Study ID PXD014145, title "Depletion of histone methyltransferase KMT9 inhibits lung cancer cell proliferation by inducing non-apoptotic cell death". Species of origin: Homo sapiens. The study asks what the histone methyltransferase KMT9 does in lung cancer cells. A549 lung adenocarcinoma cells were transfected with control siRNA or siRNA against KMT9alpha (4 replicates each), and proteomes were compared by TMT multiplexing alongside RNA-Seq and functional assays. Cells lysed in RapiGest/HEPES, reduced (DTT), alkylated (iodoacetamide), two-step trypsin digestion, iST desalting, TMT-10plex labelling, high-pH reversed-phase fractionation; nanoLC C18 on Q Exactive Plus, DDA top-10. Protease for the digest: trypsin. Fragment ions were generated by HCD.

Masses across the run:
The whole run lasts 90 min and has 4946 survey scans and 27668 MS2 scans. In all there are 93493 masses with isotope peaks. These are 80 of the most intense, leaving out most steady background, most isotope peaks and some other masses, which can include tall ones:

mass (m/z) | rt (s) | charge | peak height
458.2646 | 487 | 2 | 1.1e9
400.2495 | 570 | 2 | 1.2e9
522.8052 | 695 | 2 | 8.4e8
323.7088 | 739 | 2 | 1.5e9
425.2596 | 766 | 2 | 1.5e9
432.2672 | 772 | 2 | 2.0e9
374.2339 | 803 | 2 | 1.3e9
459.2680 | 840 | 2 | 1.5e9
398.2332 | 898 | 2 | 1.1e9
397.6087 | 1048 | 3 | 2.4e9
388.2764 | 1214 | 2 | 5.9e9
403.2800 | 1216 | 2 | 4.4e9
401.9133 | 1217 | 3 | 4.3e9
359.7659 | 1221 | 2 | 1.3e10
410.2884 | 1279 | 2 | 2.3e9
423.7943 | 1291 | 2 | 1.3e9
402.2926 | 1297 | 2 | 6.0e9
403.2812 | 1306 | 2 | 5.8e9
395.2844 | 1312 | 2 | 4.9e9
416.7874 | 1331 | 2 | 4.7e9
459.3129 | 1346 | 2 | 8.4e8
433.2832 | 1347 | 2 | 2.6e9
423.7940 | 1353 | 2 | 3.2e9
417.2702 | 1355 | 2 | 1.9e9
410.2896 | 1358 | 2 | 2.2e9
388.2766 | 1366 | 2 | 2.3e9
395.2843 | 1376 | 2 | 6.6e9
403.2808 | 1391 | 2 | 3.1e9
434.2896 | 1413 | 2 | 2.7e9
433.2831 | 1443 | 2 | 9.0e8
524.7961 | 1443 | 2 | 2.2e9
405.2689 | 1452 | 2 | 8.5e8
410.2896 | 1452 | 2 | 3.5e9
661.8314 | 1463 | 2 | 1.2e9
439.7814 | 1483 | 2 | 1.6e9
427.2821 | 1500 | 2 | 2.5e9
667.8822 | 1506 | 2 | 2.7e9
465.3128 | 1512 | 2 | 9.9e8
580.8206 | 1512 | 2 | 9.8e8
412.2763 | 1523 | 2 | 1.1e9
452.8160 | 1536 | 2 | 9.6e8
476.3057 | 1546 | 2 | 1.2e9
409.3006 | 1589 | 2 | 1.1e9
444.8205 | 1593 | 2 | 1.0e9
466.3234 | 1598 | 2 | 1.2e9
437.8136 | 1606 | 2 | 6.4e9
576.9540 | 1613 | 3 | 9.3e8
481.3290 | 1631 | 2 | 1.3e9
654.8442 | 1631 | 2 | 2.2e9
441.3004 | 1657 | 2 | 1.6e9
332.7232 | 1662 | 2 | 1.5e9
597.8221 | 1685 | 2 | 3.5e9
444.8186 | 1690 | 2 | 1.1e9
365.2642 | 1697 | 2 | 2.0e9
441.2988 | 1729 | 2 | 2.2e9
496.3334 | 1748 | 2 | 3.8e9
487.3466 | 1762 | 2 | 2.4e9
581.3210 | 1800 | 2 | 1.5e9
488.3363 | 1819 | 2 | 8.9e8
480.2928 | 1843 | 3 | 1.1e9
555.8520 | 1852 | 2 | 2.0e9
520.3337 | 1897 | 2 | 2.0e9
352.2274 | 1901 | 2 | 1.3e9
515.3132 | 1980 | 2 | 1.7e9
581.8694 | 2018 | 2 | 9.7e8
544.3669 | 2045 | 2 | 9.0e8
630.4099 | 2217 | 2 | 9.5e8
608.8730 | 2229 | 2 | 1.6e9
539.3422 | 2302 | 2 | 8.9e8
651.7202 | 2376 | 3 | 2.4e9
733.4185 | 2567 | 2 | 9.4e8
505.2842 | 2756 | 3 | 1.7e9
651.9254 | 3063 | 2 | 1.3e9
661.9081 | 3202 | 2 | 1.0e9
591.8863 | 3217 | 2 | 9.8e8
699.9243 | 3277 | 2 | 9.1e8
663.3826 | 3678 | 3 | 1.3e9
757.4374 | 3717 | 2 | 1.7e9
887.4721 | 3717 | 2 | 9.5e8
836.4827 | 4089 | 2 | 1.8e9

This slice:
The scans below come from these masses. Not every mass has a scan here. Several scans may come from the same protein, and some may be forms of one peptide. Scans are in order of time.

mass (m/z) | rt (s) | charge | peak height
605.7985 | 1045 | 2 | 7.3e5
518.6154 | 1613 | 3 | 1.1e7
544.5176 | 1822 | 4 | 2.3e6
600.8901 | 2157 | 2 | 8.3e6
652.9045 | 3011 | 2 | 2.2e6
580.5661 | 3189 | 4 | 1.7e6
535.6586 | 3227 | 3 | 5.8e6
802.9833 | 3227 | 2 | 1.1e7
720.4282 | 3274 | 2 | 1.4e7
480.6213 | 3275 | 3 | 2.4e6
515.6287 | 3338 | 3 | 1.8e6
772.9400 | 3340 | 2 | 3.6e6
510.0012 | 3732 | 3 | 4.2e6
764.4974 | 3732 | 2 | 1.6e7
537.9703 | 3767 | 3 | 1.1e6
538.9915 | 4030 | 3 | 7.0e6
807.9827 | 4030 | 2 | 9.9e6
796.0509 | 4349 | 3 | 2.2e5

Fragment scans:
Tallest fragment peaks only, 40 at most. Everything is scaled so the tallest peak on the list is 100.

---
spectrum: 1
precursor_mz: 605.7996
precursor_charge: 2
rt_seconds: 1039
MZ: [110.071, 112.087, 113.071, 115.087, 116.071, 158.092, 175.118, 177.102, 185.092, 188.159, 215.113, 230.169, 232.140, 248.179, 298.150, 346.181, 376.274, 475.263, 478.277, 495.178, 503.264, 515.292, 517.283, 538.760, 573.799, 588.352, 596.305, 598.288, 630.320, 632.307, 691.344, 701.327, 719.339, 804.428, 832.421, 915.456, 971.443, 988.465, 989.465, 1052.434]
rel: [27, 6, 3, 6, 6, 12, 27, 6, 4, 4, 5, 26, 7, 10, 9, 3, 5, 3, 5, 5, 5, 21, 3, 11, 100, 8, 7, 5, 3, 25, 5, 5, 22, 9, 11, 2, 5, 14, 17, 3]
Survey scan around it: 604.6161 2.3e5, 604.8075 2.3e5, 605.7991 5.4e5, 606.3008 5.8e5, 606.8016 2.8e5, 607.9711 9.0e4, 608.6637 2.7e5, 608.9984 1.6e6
ID: (tmt)-GTEDSLM(ox)GR
Confidence: almost certain
Protein: Rab11 family-interacting protein 1 (RAB11FIP1, Q6WKZ4)
Assignments: y1 (175.12), y2 (232.14), b3 (517.28), b4 (632.31), b5 (719.34), b6 (832.42), y1-NH3 (158.09), y2-NH3 (215.11), y5-CH4SO (515.29), y6-CH4SO (630.32), b5-H2O (701.33), b7-CH4SO (915.46), a5 (691.34), a6 (804.43), precursor-CH4SO^2+ (573.80), R-NH3 immonium (112.09), whole tag (230.17)

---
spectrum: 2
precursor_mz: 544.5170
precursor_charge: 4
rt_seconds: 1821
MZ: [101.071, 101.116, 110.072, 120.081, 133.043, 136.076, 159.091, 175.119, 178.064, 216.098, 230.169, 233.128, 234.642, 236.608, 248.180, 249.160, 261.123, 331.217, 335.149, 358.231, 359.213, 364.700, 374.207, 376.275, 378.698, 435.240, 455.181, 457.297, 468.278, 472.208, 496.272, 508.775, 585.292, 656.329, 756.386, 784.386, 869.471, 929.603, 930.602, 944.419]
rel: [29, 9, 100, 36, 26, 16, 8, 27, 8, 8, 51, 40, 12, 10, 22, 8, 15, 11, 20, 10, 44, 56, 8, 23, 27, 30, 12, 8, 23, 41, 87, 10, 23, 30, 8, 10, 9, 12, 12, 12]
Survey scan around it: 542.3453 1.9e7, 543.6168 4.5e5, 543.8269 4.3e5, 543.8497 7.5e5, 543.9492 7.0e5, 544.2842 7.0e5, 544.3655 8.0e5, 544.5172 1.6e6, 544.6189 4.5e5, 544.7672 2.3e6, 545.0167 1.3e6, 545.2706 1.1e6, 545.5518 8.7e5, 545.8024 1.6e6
ID: (tmt)-EHPYLFSQC(cam)QAIHC(cam)R
Confidence: almost certain
Protein: Leukotriene A-4 hydrolase (LTA4H, P09960)
Assignments: y1 (175.12), y2 (335.15), y3 (472.21), y3^2+ (236.61), y4 (585.29), y5 (656.33), y6 (784.39), y7 (944.42), b1 (359.21), b2 (496.27), b4 (756.39), b4^2+ (378.70), b5 (869.47), b5^2+ (435.24), b6^2+ (508.78), y3-NH3 (455.18), a1 (331.22), a2 (468.28), SQ internal (216.10), PY-CO internal (233.13), PY internal (261.12), PYL internal (374.21), Q immonium (101.07), H immonium (110.07), F immonium (120.08), C(cam) immonium (133.04), Y immonium (136.08), whole tag (230.17)

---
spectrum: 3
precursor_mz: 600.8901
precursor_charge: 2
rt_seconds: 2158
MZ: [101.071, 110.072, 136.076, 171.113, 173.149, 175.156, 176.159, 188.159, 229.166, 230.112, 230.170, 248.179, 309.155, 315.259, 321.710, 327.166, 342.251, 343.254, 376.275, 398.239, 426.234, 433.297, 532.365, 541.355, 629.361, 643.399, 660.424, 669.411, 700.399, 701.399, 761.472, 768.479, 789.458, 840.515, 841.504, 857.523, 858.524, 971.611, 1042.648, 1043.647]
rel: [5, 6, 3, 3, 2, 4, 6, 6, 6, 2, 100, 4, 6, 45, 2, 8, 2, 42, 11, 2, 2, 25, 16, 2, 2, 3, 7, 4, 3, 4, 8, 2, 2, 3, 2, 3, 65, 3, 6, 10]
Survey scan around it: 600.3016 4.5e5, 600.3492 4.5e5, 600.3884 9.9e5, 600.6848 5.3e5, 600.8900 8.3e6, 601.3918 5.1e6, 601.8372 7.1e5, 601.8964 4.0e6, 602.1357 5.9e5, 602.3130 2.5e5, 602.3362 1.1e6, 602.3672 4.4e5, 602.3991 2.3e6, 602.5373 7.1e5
ID: (tmt)-IPTQVGK(tmt)
Confidence: almost certain
Protein: Rab11 family-interacting protein 1 (RAB11FIP1, Q6WKZ4)
Assignments: y1 (376.28), y2 (433.30), y3 (532.37), y4 (660.42), y5 (761.47), y6 (858.52), b1 (343.25), b3 (541.36), b4 (669.41), b5 (768.48), y4-NH3 (643.40), y6-H2O (840.52), y6-NH3 (841.50), a1 (315.26), TQ internal (230.11), PTQ-H2O internal (309.16), PTQ internal (327.17), PTQV internal (426.23), Q immonium (101.07), whole tag (230.17)

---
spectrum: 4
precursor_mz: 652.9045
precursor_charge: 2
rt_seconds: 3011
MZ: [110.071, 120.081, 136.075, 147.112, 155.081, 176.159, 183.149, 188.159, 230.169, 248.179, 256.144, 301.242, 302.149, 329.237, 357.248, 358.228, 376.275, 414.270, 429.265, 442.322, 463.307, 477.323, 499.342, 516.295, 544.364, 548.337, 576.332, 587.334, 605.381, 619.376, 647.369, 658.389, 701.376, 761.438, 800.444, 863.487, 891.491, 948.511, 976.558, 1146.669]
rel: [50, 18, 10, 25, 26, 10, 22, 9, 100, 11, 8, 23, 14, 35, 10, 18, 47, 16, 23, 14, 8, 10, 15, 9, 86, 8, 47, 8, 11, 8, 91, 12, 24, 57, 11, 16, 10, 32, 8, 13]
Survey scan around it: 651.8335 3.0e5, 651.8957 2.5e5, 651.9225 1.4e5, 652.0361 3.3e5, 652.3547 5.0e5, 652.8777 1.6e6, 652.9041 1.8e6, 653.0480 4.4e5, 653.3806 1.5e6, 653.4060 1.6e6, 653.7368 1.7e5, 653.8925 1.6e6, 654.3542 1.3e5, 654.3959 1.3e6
ID: (tmt)-VLGFDPAK(tmt)
Confidence: almost certain
Protein: Bromodomain adjacent to zinc finger domain protein 2A (BAZ2A, Q9UIF9)
Assignments: y1 (376.28), y3 (544.36), y6 (863.49), y7 (976.56), b1 (329.24), b2 (442.32), b3 (499.34), b5 (761.44), a1 (301.24), F immonium (120.08), whole tag (230.17)

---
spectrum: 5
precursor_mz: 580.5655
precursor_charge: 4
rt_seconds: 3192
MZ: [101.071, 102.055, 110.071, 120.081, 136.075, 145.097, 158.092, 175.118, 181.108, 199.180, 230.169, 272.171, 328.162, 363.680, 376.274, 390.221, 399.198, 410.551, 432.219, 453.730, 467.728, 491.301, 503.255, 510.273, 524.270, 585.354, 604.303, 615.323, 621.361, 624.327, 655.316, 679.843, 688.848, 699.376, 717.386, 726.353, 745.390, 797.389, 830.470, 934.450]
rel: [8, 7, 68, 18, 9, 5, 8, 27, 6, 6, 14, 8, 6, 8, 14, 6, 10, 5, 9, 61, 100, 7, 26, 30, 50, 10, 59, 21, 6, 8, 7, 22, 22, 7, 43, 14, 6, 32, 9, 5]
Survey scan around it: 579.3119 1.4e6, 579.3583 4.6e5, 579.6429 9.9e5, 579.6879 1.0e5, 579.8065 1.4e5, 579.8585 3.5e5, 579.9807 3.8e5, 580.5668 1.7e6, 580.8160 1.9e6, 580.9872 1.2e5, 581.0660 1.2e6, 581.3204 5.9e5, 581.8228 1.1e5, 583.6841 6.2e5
ID: (tmt)-C(cam)QHAAHIISELILTAQER
Confidence: almost certain
Protein: Far upstream element-binding protein 3 (FUBP3, Q96I24)
Assignments: y1 (175.12), y3 (432.22), y4 (503.26), y5 (604.30), y6 (717.39), y7 (830.47), b3 (655.32), b3^2+ (328.16), b4 (726.35), b4^2+ (363.68), b5 (797.39), b5^2+ (399.20), b6 (934.45), b6^2+ (467.73), b7^2+ (524.27), b9^2+ (624.33), b10^2+ (688.85), b11^2+ (745.39), y1-NH3 (158.09), y6-H2O (699.38), b9-H2O^2+ (615.32), b10-H2O^2+ (679.84), Q immonium (101.07), E immonium (102.06), H immonium (110.07), whole tag (230.17)

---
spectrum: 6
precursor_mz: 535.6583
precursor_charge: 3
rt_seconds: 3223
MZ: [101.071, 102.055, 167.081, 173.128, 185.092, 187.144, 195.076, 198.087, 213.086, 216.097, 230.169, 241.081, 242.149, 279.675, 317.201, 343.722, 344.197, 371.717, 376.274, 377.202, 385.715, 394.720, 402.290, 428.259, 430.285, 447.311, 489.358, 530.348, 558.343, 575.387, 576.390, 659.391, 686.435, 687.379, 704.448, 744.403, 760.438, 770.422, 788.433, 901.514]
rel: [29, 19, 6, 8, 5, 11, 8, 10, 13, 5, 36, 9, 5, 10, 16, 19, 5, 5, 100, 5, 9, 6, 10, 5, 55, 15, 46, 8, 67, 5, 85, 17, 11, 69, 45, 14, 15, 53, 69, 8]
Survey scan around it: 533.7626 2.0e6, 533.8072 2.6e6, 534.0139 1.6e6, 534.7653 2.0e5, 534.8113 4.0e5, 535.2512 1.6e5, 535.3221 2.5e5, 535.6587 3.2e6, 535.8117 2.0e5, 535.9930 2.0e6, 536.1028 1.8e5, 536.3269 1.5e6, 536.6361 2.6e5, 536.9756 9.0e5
ID: (tmt)-SLQETIQSLK(tmt)
Confidence: almost certain
Protein: Transmembrane protein 214 (TMEM214, Q6NUQ4)
Assignments: y1 (376.27), y2 (489.36), y3 (576.39), y4 (704.45), b1 (317.20), b2 (430.29), b3 (558.34), b4 (687.38), b5 (788.43), b6 (901.51), y4-H2O (686.44), y4-H2O^2+ (343.72), b5-H2O (770.42), a2 (402.29), a3 (530.35), a4 (659.39), a5 (760.44), QS-H2O internal (198.09), QS internal (216.10), LQ internal (242.15), Q immonium (101.07), E immonium (102.06), whole tag (230.17)

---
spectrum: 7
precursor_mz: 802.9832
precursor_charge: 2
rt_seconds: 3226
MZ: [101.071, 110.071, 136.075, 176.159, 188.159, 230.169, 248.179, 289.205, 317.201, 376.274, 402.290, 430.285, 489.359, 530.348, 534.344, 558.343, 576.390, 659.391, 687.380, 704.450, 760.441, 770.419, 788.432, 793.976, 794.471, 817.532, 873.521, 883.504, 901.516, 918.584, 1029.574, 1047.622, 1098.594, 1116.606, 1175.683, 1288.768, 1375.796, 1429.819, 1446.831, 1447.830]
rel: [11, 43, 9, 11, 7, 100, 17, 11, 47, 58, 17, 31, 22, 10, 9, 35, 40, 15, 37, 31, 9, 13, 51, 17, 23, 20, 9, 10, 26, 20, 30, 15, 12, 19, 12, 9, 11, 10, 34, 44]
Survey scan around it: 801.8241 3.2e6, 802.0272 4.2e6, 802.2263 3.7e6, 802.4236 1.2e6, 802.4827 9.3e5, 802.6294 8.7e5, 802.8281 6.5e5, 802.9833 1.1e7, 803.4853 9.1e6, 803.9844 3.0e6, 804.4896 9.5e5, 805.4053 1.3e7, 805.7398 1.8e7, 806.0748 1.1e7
The same neutral mass as scan 6, in a different charge state and at about the same time. Shared peaks include that scan's b3, b4, b5, b6, y1, y2, y3 and y4.
ID: (tmt)-SLQETIQSLK(tmt)
Confidence: almost certain
Protein: Transmembrane protein 214 (TMEM214, Q6NUQ4)
Assignments: y1 (376.27), y2 (489.36), y3 (576.39), y4 (704.45), y5 (817.53), y6 (918.58), y7 (1047.62), y8 (1175.68), y9 (1288.77), b1 (317.20), b2 (430.29), b3 (558.34), b4 (687.38), b5 (788.43), b6 (901.52), b7 (1029.57), b8 (1116.61), b5-H2O (770.42), b6-H2O (883.50), b8-H2O (1098.59), a1 (289.21), a2 (402.29), a3 (530.35), a4 (659.39), a5 (760.44), a6 (873.52), precursor-H2O^2+ (793.98), precursor-NH3^2+ (794.47), Q immonium (101.07), whole tag (230.17)

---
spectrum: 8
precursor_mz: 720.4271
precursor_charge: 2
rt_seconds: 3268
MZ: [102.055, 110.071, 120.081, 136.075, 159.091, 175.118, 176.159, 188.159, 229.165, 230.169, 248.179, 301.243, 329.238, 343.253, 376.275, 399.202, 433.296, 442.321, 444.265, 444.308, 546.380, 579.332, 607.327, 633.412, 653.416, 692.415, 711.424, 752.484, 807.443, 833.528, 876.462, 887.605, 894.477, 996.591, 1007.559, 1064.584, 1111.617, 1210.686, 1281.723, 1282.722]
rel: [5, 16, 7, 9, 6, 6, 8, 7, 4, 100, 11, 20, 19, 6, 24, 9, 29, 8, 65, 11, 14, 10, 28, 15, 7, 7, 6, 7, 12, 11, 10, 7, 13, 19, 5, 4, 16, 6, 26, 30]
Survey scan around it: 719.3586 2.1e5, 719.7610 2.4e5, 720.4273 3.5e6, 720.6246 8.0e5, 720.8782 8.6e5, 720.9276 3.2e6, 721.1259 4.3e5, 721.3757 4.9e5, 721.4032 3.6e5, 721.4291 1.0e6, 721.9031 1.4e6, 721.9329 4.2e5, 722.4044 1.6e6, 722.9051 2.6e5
ID: (tmt)-VDYLSSLGK(tmt)
Confidence: almost certain
Protein: Flotillin-2 (FLOT2, Q14254)
Assignments: y1 (376.28), y2 (433.30), y3 (546.38), y4 (633.41), y6 (833.53), y7 (996.59), y8 (1111.62), b1 (329.24), b2 (444.27), b3 (607.33), b5 (807.44), b6 (894.48), b7 (1007.56), b8 (1064.58), b6-H2O (876.46), a1 (301.24), a3 (579.33), precursor-H2O^2+ (711.42), Y immonium (136.08), whole tag (230.17)

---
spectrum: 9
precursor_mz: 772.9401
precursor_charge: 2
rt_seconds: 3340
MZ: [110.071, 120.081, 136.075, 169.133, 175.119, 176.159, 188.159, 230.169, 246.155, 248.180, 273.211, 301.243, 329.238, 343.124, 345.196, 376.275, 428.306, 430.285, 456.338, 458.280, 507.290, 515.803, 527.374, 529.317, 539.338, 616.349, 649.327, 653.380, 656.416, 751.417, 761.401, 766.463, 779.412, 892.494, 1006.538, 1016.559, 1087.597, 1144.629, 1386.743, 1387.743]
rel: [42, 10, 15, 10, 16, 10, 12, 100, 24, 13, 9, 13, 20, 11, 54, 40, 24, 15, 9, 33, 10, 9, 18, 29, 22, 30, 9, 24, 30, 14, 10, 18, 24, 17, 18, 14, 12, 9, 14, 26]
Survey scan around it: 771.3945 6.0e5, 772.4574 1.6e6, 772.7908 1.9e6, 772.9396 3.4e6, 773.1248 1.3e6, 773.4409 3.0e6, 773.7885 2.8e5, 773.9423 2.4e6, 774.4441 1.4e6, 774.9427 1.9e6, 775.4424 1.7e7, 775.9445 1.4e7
ID: (tmt)-DLASYLNYK(tmt)
Confidence: almost certain
Protein: Transmembrane protein 214 (TMEM214, Q6NUQ4)
Assignments: y1 (376.28), y2 (539.34), y3 (653.38), y4 (766.46), y6 (1016.56), y7 (1087.60), b1 (345.20), b2 (458.28), b3 (529.32), b4 (616.35), b5 (779.41), b6 (892.49), b7 (1006.54), b5-H2O (761.40), a2 (430.29), a5 (751.42), Y immonium (136.08), whole tag (230.17)

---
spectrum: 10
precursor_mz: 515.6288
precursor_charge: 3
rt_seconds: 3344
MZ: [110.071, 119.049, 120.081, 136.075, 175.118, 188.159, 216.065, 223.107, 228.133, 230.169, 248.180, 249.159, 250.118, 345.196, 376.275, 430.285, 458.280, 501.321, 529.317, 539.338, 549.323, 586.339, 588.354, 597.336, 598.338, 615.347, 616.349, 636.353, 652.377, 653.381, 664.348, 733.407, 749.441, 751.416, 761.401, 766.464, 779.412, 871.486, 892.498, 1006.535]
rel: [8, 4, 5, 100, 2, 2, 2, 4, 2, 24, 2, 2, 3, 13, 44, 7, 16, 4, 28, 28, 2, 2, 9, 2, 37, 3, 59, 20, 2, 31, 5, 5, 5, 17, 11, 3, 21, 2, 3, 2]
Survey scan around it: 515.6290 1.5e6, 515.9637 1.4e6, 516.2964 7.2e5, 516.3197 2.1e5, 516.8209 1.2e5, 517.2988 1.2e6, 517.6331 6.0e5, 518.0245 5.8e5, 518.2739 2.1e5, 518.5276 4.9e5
The same neutral mass as scan 9, at another charge and at about the same time. Shared peaks include that scan's b4, b5, b6, b7, y1, y2, y3 and y4.
ID: (tmt)-DLASYLNYK(tmt)
Confidence: almost certain
Protein: Transmembrane protein 214 (TMEM214, Q6NUQ4)
Assignments: y1 (376.28), y2 (539.34), y3 (653.38), y4 (766.46), b1 (345.20), b2 (458.28), b3 (529.32), b4 (616.35), b5 (779.41), b6 (892.50), b7 (1006.54), y3-NH3 (636.35), y4-NH3 (749.44), b4-H2O (598.34), b5-H2O (761.40), a2 (430.29), a3 (501.32), a4 (588.35), a5 (751.42), LN internal (228.13), Y immonium (136.08), whole tag (230.17)

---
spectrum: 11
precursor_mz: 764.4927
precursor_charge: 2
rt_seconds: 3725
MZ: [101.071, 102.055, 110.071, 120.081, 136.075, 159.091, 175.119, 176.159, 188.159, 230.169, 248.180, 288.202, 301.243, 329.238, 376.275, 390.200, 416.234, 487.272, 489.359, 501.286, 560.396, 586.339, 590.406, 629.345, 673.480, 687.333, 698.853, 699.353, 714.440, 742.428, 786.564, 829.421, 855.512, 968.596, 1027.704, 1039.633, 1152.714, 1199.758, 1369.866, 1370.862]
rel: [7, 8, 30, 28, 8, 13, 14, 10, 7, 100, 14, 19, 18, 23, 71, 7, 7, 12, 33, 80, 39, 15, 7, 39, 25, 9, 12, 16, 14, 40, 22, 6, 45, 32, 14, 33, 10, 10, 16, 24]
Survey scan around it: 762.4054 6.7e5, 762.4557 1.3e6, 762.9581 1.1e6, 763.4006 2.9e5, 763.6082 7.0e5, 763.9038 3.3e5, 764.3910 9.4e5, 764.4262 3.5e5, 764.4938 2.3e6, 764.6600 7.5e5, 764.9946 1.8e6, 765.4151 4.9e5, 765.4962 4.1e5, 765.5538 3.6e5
ID: (tmt)-VGDQILLAIK(tmt)
Confidence: highly likely
Protein: Large ribosomal subunit protein uL14m (MRPL14, Q6P1L8)
Assignments: y1 (376.28), y2 (489.36), y3 (560.40), y4 (673.48), y5 (786.56), y7 (1027.70), y9 (1199.76), b1 (329.24), b3 (501.29), b4 (629.35), b5 (742.43), b6 (855.51), b7 (968.60), b8 (1039.63), b9 (1152.71), a1 (301.24), Q immonium (101.07), whole tag (230.17)

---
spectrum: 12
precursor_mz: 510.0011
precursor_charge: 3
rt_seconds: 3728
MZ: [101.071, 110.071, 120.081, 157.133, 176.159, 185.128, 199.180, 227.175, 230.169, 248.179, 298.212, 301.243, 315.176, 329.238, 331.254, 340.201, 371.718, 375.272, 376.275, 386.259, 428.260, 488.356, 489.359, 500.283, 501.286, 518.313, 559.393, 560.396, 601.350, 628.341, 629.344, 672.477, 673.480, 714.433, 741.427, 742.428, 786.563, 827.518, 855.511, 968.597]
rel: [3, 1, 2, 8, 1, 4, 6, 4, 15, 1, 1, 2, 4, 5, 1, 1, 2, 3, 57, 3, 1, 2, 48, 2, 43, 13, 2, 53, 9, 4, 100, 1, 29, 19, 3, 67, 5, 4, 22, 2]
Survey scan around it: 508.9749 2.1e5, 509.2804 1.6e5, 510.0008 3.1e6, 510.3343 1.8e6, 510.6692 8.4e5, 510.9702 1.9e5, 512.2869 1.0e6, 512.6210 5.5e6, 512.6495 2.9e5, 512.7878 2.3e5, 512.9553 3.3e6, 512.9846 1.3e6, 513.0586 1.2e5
The same neutral mass as scan 11, at another charge and at about the same time. The peaks in common include that scan's b5, b6, b7, y1, y2, y3, y4 and y5.
ID: (tmt)-VGDQILLAIK(tmt)
Confidence: almost certain
Protein: Large ribosomal subunit protein uL14m (MRPL14, Q6P1L8)
Assignments: y1 (376.28), y2 (489.36), y3 (560.40), y4 (673.48), y5 (786.56), b1 (329.24), b2 (386.26), b3 (501.29), b4 (629.34), b5 (742.43), b6 (855.51), b7 (968.60), a1 (301.24), a4 (601.35), a5 (714.43), a6 (827.52), LA-CO internal (157.13), LA internal (185.13), IL-CO internal (199.18), IL internal (227.18), LLA internal (298.21), Q immonium (101.07), whole tag (230.17)

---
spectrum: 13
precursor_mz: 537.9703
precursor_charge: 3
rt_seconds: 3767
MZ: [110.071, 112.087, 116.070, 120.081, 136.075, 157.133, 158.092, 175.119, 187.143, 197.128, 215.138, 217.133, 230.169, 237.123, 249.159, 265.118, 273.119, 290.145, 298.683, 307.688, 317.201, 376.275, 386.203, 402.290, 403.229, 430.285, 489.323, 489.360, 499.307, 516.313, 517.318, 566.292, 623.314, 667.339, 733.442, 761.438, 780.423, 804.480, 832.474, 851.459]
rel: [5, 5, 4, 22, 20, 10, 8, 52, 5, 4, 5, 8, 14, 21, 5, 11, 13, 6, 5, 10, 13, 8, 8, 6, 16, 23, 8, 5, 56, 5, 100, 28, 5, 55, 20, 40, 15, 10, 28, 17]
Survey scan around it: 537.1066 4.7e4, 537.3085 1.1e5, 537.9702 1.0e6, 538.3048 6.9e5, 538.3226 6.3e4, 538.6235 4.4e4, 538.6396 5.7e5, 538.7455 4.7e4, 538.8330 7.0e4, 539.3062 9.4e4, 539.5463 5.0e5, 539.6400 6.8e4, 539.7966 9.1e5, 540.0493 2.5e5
ID: (tmt)-SLSPFAITYLDR
Confidence: almost certain
Protein: Transmembrane protein 214 (TMEM214, Q6NUQ4)
Assignments: y1 (175.12), y2 (290.15), y3 (403.23), y4 (566.29), y5 (667.34), y6 (780.42), y7 (851.46), b1 (317.20), b2 (430.29), b3 (517.32), b5 (761.44), b6 (832.47), y1-NH3 (158.09), y2-NH3 (273.12), y3-NH3 (386.20), b3-H2O (499.31), a2 (402.29), a3 (489.32), a5 (733.44), a6 (804.48), IT-CO internal (187.14), IT-H2O internal (197.13), IT internal (215.14), TY-CO internal (237.12), TY internal (265.12), R-NH3 immonium (112.09), F immonium (120.08), Y immonium (136.08), whole tag (230.17)

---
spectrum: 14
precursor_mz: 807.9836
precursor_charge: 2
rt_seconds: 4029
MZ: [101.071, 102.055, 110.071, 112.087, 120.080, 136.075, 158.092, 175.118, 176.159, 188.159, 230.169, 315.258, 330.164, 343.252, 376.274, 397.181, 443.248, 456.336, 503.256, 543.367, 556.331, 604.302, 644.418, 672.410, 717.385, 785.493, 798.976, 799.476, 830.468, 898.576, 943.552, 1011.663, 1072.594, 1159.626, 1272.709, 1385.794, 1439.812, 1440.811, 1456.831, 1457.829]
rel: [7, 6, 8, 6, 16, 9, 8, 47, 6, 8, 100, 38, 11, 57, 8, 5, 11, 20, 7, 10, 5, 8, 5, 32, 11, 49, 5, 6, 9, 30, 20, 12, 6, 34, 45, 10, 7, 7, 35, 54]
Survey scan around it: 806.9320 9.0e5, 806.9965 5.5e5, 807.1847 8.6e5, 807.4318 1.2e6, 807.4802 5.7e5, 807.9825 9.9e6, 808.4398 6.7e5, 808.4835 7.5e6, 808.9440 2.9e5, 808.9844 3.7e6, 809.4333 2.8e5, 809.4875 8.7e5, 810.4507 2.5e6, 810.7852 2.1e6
Against scan 5, the neutral mass is about 704.28 Da lighter. Recurring here: that scan's y1, y4, y5, y6 and y7.
ID: (tmt)-IISELILTAQER
Confidence: almost certain
Protein: Far upstream element-binding protein 3 (FUBP3, Q96I24)
Assignments: y1 (175.12), y4 (503.26), y5 (604.30), y6 (717.39), y7 (830.47), y8 (943.55), y9 (1072.59), y10 (1159.63), y11 (1272.71), b1 (343.25), b2 (456.34), b3 (543.37), b4 (672.41), b5 (785.49), b6 (898.58), b7 (1011.66), y1-NH3 (158.09), a1 (315.26), a4 (644.42), precursor-H2O^2+ (798.98), precursor-NH3^2+ (799.48), ISE internal (330.16), ISEL internal (443.25), Q immonium (101.07), E immonium (102.06), R-NH3 immonium (112.09), whole tag (230.17)

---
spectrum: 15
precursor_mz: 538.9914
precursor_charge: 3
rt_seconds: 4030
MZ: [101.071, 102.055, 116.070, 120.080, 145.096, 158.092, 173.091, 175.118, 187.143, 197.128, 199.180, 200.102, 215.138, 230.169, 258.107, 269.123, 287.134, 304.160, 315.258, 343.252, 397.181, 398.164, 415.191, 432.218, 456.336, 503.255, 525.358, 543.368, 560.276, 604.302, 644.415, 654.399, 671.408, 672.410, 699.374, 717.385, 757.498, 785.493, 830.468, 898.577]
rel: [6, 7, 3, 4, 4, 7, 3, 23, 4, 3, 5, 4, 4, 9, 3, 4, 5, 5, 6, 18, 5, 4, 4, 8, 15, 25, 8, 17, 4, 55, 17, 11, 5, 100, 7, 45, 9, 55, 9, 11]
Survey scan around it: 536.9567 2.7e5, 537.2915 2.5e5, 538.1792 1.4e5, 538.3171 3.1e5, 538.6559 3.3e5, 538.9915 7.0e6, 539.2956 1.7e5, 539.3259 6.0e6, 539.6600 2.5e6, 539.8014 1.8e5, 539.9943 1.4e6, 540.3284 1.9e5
The same neutral mass as scan 14, at another charge and at about the same time. Shared peaks include scan 14's b4, b5, b6, y1, y4, y5, y6 and y7.
ID: (tmt)-IISELILTAQER
Confidence: almost certain
Protein: Far upstream element-binding protein 3 (FUBP3, Q96I24)
Assignments: y1 (175.12), y2 (304.16), y3 (432.22), y4 (503.26), y5 (604.30), y6 (717.39), y7 (830.47), b1 (343.25), b2 (456.34), b3 (543.37), b4 (672.41), b5 (785.49), b6 (898.58), y1-NH3 (158.09), y2-NH3 (287.13), y3-NH3 (415.19), y6-H2O (699.37), b3-H2O (525.36), b4-H2O (654.40), a1 (315.26), a4 (644.42), a5 (757.50), TA-CO internal (145.10), TA internal (173.09), LT-CO internal (187.14), LT-H2O internal (197.13), AQ internal (200.10), LT internal (215.14), QE internal (258.11), Q immonium (101.07), E immonium (102.06), whole tag (230.17)

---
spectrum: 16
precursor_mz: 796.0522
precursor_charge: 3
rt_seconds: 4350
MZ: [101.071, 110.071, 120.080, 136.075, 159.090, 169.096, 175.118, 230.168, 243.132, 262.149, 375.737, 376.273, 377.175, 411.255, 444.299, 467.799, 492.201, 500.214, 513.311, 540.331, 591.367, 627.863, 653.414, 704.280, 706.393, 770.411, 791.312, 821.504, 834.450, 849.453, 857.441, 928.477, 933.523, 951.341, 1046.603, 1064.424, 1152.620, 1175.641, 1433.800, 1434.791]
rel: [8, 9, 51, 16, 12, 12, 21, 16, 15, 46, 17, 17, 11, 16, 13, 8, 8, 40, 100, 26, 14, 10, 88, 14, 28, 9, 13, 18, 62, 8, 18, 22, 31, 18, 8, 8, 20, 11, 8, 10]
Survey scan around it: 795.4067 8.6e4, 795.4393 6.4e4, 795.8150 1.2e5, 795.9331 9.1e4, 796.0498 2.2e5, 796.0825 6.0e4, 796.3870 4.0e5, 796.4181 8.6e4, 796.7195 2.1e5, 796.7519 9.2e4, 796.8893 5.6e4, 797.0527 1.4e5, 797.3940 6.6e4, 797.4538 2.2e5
ID: (tmt)-TLFDQVLEFLC(cam)SPDDDSR
Confidence: almost certain
Protein: Vacuolar protein sorting-associated protein 8 homolog (VPS8, Q8N3P4)
Assignments: y1 (175.12), y2 (262.15), y3 (377.18), y4 (492.20), y6 (704.28), y7 (791.31), y8 (951.34), y9 (1064.42), b2 (444.30), b3 (591.37), b4 (706.39), b5 (834.45), b6 (933.52), b7 (1046.60), b8 (1175.64), LE internal (243.13), Q immonium (101.07), F immonium (120.08), whole tag (230.17)

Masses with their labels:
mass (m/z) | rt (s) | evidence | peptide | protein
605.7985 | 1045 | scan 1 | (tmt)-GTEDSLM(ox)GR | RAB11FIP1
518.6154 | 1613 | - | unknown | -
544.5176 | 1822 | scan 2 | (tmt)-EHPYLFSQC(cam)QAIHC(cam)R | LTA4H
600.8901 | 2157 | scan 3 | (tmt)-IPTQVGK(tmt) | RAB11FIP1
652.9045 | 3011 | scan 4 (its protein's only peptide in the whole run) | (tmt)-VLGFDPAK(tmt) | BAZ2A (rests on one peptide)
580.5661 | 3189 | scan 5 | (tmt)-C(cam)QHAAHIISELILTAQER | FUBP3
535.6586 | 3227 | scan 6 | (tmt)-SLQETIQSLK(tmt) | TMEM214
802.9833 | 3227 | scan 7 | (tmt)-SLQETIQSLK(tmt) | TMEM214
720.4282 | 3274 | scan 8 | (tmt)-VDYLSSLGK(tmt) | FLOT2
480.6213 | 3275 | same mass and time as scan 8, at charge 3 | (tmt)-VDYLSSLGK(tmt) | FLOT2
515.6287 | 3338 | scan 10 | (tmt)-DLASYLNYK(tmt) | TMEM214
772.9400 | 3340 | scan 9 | (tmt)-DLASYLNYK(tmt) | TMEM214
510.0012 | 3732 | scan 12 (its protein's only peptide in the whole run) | (tmt)-VGDQILLAIK(tmt) | MRPL14 (rests on one peptide)
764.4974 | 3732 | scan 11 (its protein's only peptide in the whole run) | (tmt)-VGDQILLAIK(tmt) | MRPL14 (rests on one peptide)
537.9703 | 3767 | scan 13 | (tmt)-SLSPFAITYLDR | TMEM214
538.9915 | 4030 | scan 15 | (tmt)-IISELILTAQER | FUBP3
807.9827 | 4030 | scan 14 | (tmt)-IISELILTAQER | FUBP3
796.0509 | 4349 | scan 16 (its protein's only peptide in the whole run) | (tmt)-TLFDQVLEFLC(cam)SPDDDSR | VPS8 (rests on one peptide)

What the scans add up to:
- Scans 1 and 3: 2 peptides of Rab11 family-interacting protein 1 (RAB11FIP1, Q6WKZ4). These scans cover residues 666-674 and 1272-1278 of its 1283 residues.
- Scans 5, 14 and 15: 2 peptides of Far upstream element-binding protein 3 (FUBP3, Q96I24). These scans cover residues 310-327 of its 572 residues.
- Scans 6, 7, 9, 10 and 13: 3 peptides of Transmembrane protein 214 (TMEM214, Q6NUQ4). These scans cover residues 144-152, 289-300 and 435-444 of its 689 residues.